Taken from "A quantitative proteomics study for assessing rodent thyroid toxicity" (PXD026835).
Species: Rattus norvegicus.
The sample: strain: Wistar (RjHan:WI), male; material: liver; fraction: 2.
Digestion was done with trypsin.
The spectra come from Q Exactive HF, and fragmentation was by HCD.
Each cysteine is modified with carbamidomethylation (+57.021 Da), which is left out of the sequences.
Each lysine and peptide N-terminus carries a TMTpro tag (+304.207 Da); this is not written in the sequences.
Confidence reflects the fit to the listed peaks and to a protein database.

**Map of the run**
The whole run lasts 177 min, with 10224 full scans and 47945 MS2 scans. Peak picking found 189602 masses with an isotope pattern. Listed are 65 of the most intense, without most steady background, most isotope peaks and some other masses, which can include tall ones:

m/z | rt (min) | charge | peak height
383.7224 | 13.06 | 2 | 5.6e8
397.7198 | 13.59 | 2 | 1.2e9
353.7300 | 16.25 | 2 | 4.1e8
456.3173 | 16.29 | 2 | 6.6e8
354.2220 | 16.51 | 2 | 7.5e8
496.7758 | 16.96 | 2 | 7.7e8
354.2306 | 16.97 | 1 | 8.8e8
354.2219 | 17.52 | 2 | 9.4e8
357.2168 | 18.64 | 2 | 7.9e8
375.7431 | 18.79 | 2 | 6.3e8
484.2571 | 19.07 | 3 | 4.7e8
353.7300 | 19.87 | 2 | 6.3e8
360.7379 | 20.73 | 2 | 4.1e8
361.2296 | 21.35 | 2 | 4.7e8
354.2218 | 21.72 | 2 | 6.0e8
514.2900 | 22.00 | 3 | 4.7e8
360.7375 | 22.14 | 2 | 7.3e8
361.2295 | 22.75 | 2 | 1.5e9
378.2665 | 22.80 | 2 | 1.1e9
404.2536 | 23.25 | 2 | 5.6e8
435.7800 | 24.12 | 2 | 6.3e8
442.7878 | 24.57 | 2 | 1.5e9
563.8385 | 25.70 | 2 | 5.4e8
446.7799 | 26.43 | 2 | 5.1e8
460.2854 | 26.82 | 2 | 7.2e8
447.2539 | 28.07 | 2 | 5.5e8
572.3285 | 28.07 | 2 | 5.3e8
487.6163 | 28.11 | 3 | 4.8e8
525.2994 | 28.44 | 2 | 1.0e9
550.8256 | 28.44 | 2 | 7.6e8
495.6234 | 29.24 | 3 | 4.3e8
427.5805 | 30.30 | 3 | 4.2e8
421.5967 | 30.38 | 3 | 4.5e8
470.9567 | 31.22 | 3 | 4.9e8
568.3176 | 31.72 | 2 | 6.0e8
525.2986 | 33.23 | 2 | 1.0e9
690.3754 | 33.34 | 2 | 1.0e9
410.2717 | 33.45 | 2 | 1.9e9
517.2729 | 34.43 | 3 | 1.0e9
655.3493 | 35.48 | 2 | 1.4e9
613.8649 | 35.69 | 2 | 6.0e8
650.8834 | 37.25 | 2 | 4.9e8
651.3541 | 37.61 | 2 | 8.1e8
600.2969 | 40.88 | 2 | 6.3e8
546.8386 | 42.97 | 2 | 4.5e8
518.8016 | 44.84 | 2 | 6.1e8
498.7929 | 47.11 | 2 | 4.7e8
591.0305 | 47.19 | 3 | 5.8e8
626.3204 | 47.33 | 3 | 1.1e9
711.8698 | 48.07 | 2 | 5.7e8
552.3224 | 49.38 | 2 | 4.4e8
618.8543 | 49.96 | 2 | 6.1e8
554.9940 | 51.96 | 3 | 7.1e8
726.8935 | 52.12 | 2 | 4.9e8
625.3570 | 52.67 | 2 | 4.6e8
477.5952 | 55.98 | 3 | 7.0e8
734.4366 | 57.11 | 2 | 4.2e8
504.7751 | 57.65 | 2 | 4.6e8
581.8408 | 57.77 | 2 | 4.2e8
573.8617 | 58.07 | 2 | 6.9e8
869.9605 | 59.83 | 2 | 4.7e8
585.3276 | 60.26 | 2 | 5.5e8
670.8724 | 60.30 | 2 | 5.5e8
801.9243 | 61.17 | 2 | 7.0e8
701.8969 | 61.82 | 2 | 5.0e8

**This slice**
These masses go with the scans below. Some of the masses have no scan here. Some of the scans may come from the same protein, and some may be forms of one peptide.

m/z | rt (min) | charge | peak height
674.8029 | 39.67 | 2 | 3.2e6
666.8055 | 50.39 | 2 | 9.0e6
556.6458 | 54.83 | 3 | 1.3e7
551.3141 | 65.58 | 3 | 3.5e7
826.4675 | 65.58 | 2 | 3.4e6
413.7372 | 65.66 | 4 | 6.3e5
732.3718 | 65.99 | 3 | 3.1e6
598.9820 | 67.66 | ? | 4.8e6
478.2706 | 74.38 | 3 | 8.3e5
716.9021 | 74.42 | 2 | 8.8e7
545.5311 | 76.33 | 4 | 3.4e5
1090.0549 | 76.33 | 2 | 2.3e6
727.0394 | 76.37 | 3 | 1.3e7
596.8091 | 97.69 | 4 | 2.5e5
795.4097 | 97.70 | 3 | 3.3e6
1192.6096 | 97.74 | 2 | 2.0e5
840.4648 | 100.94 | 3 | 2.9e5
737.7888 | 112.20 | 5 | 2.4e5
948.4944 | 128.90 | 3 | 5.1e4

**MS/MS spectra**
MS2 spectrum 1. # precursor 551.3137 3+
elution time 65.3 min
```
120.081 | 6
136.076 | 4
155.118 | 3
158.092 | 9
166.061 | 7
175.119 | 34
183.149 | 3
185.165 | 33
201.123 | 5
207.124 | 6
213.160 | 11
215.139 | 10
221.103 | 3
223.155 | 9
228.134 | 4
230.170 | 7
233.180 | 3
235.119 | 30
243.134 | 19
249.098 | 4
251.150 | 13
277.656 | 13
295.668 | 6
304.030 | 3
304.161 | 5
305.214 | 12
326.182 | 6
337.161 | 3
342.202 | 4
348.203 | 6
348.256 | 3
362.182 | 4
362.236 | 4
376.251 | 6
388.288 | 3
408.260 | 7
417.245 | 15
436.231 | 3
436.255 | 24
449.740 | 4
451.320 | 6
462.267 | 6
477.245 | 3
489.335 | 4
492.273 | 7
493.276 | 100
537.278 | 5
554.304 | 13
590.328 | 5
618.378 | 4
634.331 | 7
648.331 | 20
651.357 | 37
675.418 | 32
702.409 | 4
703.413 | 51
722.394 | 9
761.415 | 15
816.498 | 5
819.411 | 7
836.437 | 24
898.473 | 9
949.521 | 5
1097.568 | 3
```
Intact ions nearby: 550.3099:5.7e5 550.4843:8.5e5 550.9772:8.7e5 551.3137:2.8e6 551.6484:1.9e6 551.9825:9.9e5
Ion assignments: y(1)-NH3 (158.09); y(1) (175.12); PH-CO internal (207.12); LE-CO internal (215.14); HL-CO internal (223.16); IN internal (228.13); PH internal (235.12); LE internal (243.13); HL internal (251.15); y(4)++ (277.66); y(2) (304.16); whole tag (305.21); y(5)++ (326.18); PHL internal (348.20); a(1) (408.26); y(3) (417.25); b(1) (436.26); PHLE internal (477.25); b(2) (493.28); y(4)-NH3 (537.28); y(4) (554.30); b(3) (590.33); y(5)-NH3 (634.33); y(5) (651.36); a(4) (675.42); b(4) (703.41); y(6) (722.39); b(5) (816.50); y(7)-NH3 (819.41); y(7) (836.44); y(8) (949.52)
Best match: MGPLINAPHLER (0.99)
From: 4-trimethylaminobutyraldehyde dehydrogenase (Aldh9a1, Q9JLJ3)

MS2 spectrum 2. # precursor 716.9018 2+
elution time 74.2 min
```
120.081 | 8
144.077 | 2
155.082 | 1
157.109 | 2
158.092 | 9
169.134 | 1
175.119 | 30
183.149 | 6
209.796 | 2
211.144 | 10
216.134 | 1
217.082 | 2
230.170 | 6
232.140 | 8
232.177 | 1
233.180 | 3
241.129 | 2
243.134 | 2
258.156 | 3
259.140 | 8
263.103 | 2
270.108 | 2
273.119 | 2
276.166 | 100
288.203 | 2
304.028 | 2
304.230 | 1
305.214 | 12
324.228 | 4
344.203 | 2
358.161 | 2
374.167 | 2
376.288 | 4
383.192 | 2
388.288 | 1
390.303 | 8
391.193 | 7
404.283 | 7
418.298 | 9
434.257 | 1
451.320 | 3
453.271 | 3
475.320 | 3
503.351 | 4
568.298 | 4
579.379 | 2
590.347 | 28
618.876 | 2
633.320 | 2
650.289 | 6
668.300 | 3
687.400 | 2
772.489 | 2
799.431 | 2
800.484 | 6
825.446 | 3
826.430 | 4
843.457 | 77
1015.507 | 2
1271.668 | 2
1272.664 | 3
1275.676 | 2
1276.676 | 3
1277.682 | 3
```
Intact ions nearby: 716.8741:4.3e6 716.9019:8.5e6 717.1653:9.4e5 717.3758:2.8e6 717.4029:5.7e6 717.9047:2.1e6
Ion assignments: y(1)-H2O (157.11); y(1)-NH3 (158.09); y(1) (175.12); PL-CO internal (183.15); PL internal (211.14); DT internal (217.08); LE internal (243.13); y(2)-H2O (258.16); y(2)-NH3 (259.14); GDP internal (270.11); y(2) (276.17); whole tag (305.21); PLL internal (324.23); LED internal (358.16); y(3)-NH3 (374.17); GDPL internal (383.19); a(1) (390.30); y(3) (391.19); b(1) (418.30); PLLE internal (453.27); b(2) (475.32); PLLED internal (568.30); b(3) (590.35); y(5) (633.32); b(4) (687.40); a(5) (772.49); b(5) (800.48); y(7)-H2O (825.45); y(7)-NH3 (826.43); y(7) (843.46); y(9) (1015.51)
Best match: IGDPLLEDTR (0.99)
From: 4-trimethylaminobutyraldehyde dehydrogenase (Aldh9a1, Q9JLJ3)

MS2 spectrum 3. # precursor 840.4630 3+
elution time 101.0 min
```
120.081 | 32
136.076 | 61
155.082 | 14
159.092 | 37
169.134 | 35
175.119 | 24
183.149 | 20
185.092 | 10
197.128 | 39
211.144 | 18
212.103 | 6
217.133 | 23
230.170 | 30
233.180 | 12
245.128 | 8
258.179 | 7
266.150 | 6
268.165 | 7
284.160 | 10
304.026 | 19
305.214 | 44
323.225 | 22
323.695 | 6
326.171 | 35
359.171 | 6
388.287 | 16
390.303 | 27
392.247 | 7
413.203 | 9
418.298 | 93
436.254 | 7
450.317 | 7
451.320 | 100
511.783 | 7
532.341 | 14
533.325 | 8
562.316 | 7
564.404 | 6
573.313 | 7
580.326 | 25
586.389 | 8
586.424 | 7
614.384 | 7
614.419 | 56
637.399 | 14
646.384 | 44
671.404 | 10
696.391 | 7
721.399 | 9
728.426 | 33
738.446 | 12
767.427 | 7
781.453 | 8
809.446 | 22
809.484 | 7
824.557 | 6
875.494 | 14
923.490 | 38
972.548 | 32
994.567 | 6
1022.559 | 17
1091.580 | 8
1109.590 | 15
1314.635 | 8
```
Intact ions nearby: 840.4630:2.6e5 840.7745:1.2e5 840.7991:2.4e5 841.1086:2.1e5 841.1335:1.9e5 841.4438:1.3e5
Ion assignments: immonium F (120.08); immonium Y (136.08); PV-CO internal (169.13); LP-CO internal (183.15); SP internal (185.09); PV internal (197.13); LP internal (211.14); PF-CO internal (217.13); PF internal (245.13); VSP-H2O internal (266.15); VSP internal (284.16); whole tag (305.21); PVE internal (326.17); PFGG internal (359.17); a(1) (390.30); SPVE internal (413.20); b(1) (418.30); y(1) (451.32); b(2) (532.34); y(2) (614.38); b(3) (646.38); y(3) (671.40); y(4) (728.43); a(4) (781.45); b(4) (809.45); y(5) (875.49); b(5) (923.49); y(6) (972.55); a(6) (994.57); b(6) (1022.56); b(7)-H2O (1091.58); b(7) (1109.59)
Best match: INNYNVSPVELPFGGYK (0.99)
From: 4-trimethylaminobutyraldehyde dehydrogenase (Aldh9a1, Q9JLJ3)

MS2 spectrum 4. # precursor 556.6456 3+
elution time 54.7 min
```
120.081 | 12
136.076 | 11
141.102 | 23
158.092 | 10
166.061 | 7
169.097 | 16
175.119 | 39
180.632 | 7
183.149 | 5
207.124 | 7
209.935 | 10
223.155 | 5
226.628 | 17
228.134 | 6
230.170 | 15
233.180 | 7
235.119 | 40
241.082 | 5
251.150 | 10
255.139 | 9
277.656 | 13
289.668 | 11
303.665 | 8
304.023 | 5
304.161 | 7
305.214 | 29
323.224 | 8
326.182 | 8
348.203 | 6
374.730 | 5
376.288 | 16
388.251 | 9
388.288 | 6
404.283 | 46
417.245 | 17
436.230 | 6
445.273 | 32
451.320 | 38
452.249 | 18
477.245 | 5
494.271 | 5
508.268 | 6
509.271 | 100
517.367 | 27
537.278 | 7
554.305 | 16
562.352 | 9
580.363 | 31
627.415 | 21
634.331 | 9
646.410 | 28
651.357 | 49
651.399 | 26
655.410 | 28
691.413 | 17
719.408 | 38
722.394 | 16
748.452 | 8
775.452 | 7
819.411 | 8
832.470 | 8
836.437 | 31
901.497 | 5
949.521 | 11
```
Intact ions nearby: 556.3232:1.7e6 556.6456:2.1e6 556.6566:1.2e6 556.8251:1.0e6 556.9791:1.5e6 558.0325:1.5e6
Relative to scan 1, this peptide measures about 16.00 Da heavier. The peaks in common include scan 1's y(3), y(4), y(4)++, y(5), y(5)++, y(6), y(7) and y(8). Shifted by that mass: scan 1's b(1) to 452.25, b(2) to 509.27, b(4) to 719.41.
Ion assignments: y(1)-NH3 (158.09); y(1) (175.12); y(4)++ (277.66); y(2) (304.16); whole tag (305.21); y(5)++ (326.18); PHL internal (348.20); y(3) (417.25); b(2)-CH4SO (445.27); b(1) (452.25); PHLE internal (477.25); b(2) (509.27); y(4)-NH3 (537.28); y(4) (554.31); y(5)-NH3 (634.33); y(5) (651.36); b(4)-CH4SO (655.41); a(4) (691.41); b(4) (719.41); y(6) (722.39); y(7)-NH3 (819.41); y(7) (836.44); y(8) (949.52)
Best match: M[Oxidation]GPLINAPHLER (0.99)
From: 4-trimethylaminobutyraldehyde dehydrogenase (Aldh9a1, Q9JLJ3)

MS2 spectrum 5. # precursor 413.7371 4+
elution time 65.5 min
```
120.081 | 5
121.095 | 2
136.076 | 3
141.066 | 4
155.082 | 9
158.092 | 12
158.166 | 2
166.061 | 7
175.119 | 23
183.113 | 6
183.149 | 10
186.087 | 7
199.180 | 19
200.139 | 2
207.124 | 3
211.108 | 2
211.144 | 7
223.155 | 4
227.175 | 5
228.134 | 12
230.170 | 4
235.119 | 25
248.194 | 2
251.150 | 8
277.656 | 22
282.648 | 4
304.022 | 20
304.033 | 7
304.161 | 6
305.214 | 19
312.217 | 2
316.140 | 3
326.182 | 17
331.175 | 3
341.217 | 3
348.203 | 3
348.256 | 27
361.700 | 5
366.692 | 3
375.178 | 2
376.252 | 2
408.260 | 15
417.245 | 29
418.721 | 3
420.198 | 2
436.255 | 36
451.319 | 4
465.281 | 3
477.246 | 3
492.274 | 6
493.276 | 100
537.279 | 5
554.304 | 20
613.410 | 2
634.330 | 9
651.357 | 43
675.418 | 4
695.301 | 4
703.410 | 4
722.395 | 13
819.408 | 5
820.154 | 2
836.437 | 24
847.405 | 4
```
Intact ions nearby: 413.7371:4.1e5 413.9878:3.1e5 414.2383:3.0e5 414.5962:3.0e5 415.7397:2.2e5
The same neutral mass as scan 1, at another charge and at about the same time. Recurring here: that scan's y(2), y(3), y(4), y(4)++, y(5), y(5)++, y(6) and y(7).
Ion assignments: GP internal (155.08); y(1)-NH3 (158.09); y(1) (175.12); PL-CO internal (183.15); NA internal (186.09); LI-CO internal (199.18); IN-CO internal (200.14); PH-CO internal (207.12); PL internal (211.14); HL-CO internal (223.16); LI internal (227.18); IN internal (228.13); PH internal (235.12); HL internal (251.15); y(4)++ (277.66); y(2) (304.16); whole tag (305.21); y(5)++ (326.18); LIN internal (341.22); PHL internal (348.20); y(6)++ (361.70); a(1) (408.26); y(3) (417.25); y(7)++ (418.72); NAPH internal (420.20); b(1) (436.26); a(2) (465.28); PHLE internal (477.25); b(2) (493.28); y(4)-NH3 (537.28); y(4) (554.30); y(5)-NH3 (634.33); y(5) (651.36); a(4) (675.42); b(4) (703.41); y(6) (722.40); y(7)-NH3 (819.41); y(7) (836.44)
Best match: MGPLINAPHLER (0.99)
From: 4-trimethylaminobutyraldehyde dehydrogenase (Aldh9a1, Q9JLJ3)

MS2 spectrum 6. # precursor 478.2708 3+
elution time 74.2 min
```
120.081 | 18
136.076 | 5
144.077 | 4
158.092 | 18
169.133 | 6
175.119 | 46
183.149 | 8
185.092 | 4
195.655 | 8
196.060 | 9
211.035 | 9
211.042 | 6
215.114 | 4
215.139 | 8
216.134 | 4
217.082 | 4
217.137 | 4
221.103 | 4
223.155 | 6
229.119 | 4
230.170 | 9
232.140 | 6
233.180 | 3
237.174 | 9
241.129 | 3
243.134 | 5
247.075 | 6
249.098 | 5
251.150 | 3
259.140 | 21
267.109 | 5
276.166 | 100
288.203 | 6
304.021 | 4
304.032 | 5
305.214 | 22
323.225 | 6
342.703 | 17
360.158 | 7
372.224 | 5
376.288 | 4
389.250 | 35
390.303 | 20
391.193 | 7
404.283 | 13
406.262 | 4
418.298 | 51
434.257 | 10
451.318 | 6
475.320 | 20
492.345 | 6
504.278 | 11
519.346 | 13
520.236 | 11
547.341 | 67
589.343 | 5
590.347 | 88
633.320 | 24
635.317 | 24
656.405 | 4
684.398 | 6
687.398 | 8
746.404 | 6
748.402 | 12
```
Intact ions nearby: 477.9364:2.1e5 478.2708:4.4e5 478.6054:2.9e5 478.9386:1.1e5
Same neutral mass as scan 2, in a different charge state and at about the same time. Shared peaks include scan 2's b(1), b(2), b(3), b(4), y(1), y(2), y(3) and y(5).
Ion assignments: y(1)-NH3 (158.09); y(1) (175.12); LE-CO internal (215.14); DT internal (217.08); LE internal (243.13); y(2)-NH3 (259.14); y(2) (276.17); whole tag (305.21); a(1) (390.30); y(3) (391.19); b(1) (418.30); b(2) (475.32); y(4) (520.24); b(3) (590.35); y(5) (633.32); b(4) (687.40); y(6) (746.40)
Best match: IGDPLLEDTR (0.99)
From: 4-trimethylaminobutyraldehyde dehydrogenase (Aldh9a1, Q9JLJ3)

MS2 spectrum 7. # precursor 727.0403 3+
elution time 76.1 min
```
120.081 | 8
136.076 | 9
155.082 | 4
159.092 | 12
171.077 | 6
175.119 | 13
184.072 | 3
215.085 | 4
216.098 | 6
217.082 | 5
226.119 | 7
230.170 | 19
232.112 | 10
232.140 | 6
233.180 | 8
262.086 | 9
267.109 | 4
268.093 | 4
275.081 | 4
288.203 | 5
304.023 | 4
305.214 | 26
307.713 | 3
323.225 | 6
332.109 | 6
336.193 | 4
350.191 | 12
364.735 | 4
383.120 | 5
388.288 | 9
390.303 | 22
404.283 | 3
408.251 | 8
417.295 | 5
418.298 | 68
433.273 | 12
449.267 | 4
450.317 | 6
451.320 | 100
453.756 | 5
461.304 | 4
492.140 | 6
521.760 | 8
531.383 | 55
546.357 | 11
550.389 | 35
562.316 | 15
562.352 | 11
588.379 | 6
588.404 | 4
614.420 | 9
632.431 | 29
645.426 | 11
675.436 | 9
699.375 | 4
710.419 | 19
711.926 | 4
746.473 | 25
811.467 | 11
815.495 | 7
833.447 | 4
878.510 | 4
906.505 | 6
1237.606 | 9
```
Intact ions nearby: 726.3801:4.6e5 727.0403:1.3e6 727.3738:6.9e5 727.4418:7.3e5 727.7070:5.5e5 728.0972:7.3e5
Ion assignments: TN internal (216.10); TD internal (217.08); CT internal (262.09); NC internal (275.08); whole tag (305.21); TDD internal (332.11); a(1) (390.30); b(1) (418.30); y(1) (451.32); CTDD internal (492.14); b(2) (531.38); y(2) (550.39); b(3)-H2O (614.42); b(3) (632.43); y(3) (710.42); b(4) (746.47); y(4) (811.47); a(5) (878.51); b(5) (906.51); b(8) (1237.61)
Best match: ILTNCTDDMTCVK (0.99)
From: 4-trimethylaminobutyraldehyde dehydrogenase (Aldh9a1, Q9JLJ3)

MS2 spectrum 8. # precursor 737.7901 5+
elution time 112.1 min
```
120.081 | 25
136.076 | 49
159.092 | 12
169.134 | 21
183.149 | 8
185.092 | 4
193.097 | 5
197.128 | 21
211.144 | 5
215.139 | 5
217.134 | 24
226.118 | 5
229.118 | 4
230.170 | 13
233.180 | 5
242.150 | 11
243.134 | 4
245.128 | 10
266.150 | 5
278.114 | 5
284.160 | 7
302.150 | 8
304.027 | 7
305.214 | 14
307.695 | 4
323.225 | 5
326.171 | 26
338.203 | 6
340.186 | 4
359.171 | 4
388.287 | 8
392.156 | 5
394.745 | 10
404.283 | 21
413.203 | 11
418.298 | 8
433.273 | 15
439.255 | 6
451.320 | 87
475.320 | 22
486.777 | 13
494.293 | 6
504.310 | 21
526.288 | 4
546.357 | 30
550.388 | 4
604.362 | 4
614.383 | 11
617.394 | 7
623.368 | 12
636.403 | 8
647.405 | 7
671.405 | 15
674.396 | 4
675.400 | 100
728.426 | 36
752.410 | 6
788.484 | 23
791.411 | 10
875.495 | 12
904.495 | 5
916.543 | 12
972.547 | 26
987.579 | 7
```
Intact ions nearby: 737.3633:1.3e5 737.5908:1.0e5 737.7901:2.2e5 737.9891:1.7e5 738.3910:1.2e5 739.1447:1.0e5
Ion assignments: immonium F (120.08); immonium Y (136.08); PV-CO internal (169.13); LP-CO internal (183.15); SP internal (185.09); PV internal (197.13); LP internal (211.14); EL-CO internal (215.14); PF-CO internal (217.13); VE internal (229.12); LQ internal (242.15); EL internal (243.13); PF internal (245.13); VSP-H2O internal (266.15); NY internal (278.11); VSP internal (284.16); PFG internal (302.15); whole tag (305.21); y(2)++ (307.70); PVE internal (326.17); ELP internal (340.19); PFGG internal (359.17); NNY internal (392.16); b(1) (404.28); SPVE internal (413.20); PVEL internal (439.26); y(1) (451.32); b(2) (475.32); y(6)++ (486.78); b(3) (546.36); y(2) (614.38); a(4) (647.41); y(3) (671.41); b(4) (675.40); y(4) (728.43); b(5) (788.48); y(5) (875.50); b(6) (916.54); y(6) (972.55); b(7) (987.58)
Best match: VAAELQAGTCYINNYNVSPVELPFGGYK as its M+2 isotope (0.85)
From: 4-trimethylaminobutyraldehyde dehydrogenase (Aldh9a1, Q9JLJ3)

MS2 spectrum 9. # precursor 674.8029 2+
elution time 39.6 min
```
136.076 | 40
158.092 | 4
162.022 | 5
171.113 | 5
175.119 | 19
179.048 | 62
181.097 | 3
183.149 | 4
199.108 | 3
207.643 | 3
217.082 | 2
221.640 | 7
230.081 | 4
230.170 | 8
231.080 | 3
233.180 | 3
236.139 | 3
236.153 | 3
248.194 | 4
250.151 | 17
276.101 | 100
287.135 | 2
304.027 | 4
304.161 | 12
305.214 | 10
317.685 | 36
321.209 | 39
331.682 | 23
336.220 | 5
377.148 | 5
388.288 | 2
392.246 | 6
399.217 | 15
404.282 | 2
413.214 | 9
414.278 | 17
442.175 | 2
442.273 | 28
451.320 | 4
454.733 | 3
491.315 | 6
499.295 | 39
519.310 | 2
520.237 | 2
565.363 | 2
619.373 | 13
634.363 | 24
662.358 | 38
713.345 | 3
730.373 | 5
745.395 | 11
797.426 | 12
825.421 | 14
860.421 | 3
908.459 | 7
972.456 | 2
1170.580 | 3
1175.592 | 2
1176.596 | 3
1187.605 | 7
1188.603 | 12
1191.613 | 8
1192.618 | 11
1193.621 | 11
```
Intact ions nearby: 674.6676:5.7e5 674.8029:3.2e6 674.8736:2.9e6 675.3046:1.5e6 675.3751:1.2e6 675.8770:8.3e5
Ion assignments: immonium Y (136.08); TP-CO internal (171.11); y(1) (179.05); TP-H2O internal (181.10); TP internal (199.11); y(2) (276.10); whole tag (305.21); y(3) (377.15); b(4)++ (413.21); a(1) (414.28); b(1) (442.27); b(2) (499.30); a(3) (634.36); b(3) (662.36); a(4) (797.43); b(4) (825.42); b(5)-CH4SO (908.46); b(5) (972.46)
Best match: HGYYM[Oxidation]TPC (0.99)
From: 4-trimethylaminobutyraldehyde dehydrogenase (Aldh9a1, Q9JLJ3)

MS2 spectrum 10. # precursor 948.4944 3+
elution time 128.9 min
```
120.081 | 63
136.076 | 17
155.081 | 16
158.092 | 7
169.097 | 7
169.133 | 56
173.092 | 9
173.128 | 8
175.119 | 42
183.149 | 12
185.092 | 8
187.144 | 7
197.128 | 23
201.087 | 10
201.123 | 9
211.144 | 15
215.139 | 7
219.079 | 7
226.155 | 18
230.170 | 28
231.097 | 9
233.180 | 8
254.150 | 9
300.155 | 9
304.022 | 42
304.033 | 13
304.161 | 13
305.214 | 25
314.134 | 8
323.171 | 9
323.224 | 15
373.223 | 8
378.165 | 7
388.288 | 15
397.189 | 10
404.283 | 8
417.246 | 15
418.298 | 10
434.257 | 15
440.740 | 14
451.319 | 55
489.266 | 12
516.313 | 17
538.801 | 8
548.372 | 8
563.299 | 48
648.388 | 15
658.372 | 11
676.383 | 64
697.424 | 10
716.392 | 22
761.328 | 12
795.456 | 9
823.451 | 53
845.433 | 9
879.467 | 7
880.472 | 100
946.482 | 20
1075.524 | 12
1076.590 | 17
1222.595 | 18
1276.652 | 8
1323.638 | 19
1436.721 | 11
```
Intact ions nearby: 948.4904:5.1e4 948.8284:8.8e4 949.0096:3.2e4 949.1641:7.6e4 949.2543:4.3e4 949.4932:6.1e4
Ion assignments: immonium F (120.08); GP internal (155.08); y(1)-NH3 (158.09); PV-CO internal (169.13); EA-CO internal (173.09); SI-CO internal (173.13); y(1) (175.12); LT-CO internal (187.14); PV internal (197.13); EA internal (201.09); SI internal (201.12); LT internal (215.14); MS internal (219.08); ET internal (231.10); GPV internal (254.15); AEV internal (300.16); y(2) (304.16); whole tag (305.21); TFE internal (378.17); y(3) (417.25); b(1) (434.26); y(4) (516.31); b(2) (563.30); a(3) (648.39); b(3)-H2O (658.37); b(3) (676.38); y(6) (716.39); a(4) (795.46); b(4) (823.45); y(7) (845.43); b(5) (880.47); y(8) (946.48); y(9) (1075.52); b(7) (1076.59); y(10) (1222.60); b(9)-H2O (1276.65); y(11) (1323.64); y(12) (1436.72)
Best match: EEIFGPVMSILTFETEAEVLER (0.99)
From: 4-trimethylaminobutyraldehyde dehydrogenase (Aldh9a1, Q9JLJ3)

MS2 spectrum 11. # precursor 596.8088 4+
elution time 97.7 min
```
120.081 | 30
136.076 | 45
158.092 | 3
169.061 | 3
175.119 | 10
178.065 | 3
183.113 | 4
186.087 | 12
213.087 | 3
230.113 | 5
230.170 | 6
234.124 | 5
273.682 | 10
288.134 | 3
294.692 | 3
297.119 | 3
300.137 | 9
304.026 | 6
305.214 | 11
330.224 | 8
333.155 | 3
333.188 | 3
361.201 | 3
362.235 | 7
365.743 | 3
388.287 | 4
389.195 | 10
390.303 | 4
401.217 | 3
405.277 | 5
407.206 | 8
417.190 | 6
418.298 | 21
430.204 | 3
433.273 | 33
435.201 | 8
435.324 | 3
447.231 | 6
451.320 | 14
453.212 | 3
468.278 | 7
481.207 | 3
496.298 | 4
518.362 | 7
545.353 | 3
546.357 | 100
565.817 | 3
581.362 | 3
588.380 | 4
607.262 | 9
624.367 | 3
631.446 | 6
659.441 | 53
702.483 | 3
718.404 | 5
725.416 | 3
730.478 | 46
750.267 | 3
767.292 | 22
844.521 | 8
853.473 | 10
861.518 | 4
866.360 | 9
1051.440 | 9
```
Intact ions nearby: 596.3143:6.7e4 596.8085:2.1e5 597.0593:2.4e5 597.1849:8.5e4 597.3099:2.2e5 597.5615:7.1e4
Ion assignments: immonium F (120.08); y(1)-NH3 (158.09); y(1) (175.12); AN internal (186.09); TQ internal (230.11); whole tag (305.21); ANF internal (333.16); y(3) (333.19); b(1) (362.24); a(2) (405.28); y(4)-NH3 (430.20); b(2) (433.27); y(4) (447.23); a(3) (518.36); b(3) (546.36); y(5) (607.26); a(4) (631.45); b(4) (659.44); a(5) (702.48); b(5) (730.48); y(6)-NH3 (750.27); y(6) (767.29); b(6) (844.52); y(7) (866.36); y(9) (1051.44)
Best match: GALLANFLTQGQVCCNGTR (0.99)
From: 4-trimethylaminobutyraldehyde dehydrogenase (Aldh9a1, Q9JLJ3)

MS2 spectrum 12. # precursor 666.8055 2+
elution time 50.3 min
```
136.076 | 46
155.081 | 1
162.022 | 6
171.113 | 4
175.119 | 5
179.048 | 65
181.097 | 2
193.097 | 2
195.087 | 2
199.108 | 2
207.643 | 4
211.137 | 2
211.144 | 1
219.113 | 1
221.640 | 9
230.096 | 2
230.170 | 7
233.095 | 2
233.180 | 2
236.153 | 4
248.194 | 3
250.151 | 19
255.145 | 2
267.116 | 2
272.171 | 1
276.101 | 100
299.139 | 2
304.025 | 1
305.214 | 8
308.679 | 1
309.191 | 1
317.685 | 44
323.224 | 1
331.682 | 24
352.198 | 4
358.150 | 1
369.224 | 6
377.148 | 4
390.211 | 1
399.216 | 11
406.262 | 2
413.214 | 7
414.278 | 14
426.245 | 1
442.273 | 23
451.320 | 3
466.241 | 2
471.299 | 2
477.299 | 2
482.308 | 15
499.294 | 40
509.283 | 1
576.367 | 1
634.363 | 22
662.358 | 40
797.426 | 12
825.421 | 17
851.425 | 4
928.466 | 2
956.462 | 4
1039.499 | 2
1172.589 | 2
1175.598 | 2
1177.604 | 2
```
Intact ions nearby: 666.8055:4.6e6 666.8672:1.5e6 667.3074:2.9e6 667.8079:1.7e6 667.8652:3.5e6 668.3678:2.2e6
Compared with scan 9, the neutral mass is about 15.99 Da lighter. The peaks in common include that scan's b(1), b(2), b(3), b(4), b(4)++, y(1), y(2) and y(3). Moved by the same mass: that scan's b(5) to 956.46.
Ion assignments: immonium Y (136.08); TP-CO internal (171.11); y(1) (179.05); TP-H2O internal (181.10); TP internal (199.11); MT internal (233.10); y(2) (276.10); whole tag (305.21); y(3) (377.15); b(4)++ (413.21); a(1) (414.28); b(1) (442.27); a(2) (471.30); b(2) (499.29); a(3) (634.36); b(3) (662.36); a(4) (797.43); b(4) (825.42); a(5) (928.47); b(5) (956.46); b(6)-H2O (1039.50)
Best match: HGYYMTPC (0.99)
From: 4-trimethylaminobutyraldehyde dehydrogenase (Aldh9a1, Q9JLJ3)

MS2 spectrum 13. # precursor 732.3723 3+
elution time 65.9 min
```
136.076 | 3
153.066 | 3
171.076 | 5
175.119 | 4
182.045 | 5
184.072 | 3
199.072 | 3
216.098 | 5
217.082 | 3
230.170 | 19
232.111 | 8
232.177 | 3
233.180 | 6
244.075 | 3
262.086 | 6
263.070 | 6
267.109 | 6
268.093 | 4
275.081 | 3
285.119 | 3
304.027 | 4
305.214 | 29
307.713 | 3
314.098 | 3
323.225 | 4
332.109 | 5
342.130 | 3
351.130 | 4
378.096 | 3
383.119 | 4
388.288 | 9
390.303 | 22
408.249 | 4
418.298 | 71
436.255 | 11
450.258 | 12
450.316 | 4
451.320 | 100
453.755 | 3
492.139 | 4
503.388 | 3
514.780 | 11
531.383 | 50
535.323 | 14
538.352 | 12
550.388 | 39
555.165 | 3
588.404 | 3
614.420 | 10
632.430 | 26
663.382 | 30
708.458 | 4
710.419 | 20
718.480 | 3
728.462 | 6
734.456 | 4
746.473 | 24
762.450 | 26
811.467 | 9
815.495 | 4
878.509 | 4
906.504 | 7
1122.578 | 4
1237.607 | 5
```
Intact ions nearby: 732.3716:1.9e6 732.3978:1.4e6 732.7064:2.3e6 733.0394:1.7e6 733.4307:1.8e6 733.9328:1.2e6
Relative to scan 7, the neutral mass is about 16.00 Da heavier. The peaks in common include that scan's b(3), b(4), b(5), b(8), y(1), y(2), y(3) and y(4).
Ion assignments: TD-H2O internal (199.07); TN internal (216.10); TD internal (217.08); CT-H2O internal (244.08); CT internal (262.09); DM[Oxidation] internal (263.07); NC internal (275.08); whole tag (305.21); TDD-H2O internal (314.10); TDD internal (332.11); DDM[Oxidation] internal (378.10); a(1) (390.30); b(1) (418.30); y(1) (451.32); CTDD internal (492.14); a(2) (503.39); b(2) (531.38); y(2) (550.39); b(3)-H2O (614.42); b(3) (632.43); y(3) (710.42); a(4) (718.48); b(4)-H2O (728.46); b(4) (746.47); y(4) (811.47); a(5) (878.51); b(5) (906.50); b(7) (1122.58); b(8) (1237.61)
Best match: ILTNCTDDM[Oxidation]TCVK (0.99)
From: 4-trimethylaminobutyraldehyde dehydrogenase (Aldh9a1, Q9JLJ3)

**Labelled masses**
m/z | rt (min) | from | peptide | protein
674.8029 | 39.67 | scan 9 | HGYYM[Oxidation]TPC | Aldh9a1
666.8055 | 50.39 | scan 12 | HGYYMTPC | Aldh9a1
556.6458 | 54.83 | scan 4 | M[Oxidation]GPLINAPHLER | Aldh9a1
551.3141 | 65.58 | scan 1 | MGPLINAPHLER | Aldh9a1
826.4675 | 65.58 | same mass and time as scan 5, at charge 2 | MGPLINAPHLER | Aldh9a1
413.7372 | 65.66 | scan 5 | MGPLINAPHLER | Aldh9a1
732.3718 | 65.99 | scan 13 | ILTNCTDDM[Oxidation]TCVK | Aldh9a1
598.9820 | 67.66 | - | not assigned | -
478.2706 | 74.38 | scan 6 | IGDPLLEDTR | Aldh9a1
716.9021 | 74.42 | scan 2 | IGDPLLEDTR | Aldh9a1
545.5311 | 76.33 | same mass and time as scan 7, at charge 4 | ILTNCTDDMTCVK | Aldh9a1
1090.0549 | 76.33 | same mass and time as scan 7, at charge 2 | ILTNCTDDMTCVK | Aldh9a1
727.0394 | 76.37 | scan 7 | ILTNCTDDMTCVK | Aldh9a1
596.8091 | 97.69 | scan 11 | GALLANFLTQGQVCCNGTR | Aldh9a1
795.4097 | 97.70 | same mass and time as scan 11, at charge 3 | GALLANFLTQGQVCCNGTR | Aldh9a1
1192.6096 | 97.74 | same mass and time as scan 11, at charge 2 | GALLANFLTQGQVCCNGTR | Aldh9a1
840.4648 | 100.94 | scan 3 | INNYNVSPVELPFGGYK | Aldh9a1
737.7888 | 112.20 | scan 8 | VAAELQAGTCYINNYNVSPVELPFGGYK as its M+2 isotope | Aldh9a1
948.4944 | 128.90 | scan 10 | EEIFGPVMSILTFETEAEVLER | Aldh9a1

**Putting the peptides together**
- Scans 1, 2, 3, 4, 5, 6, 7, 8, 9, 10, 11, 12 and 13: 8 peptides of 4-trimethylaminobutyraldehyde dehydrogenase (Aldh9a1, Q9JLJ3). These scans cover residues 275-293, 317-338, 369-411 and 434-461 of its 494 residues.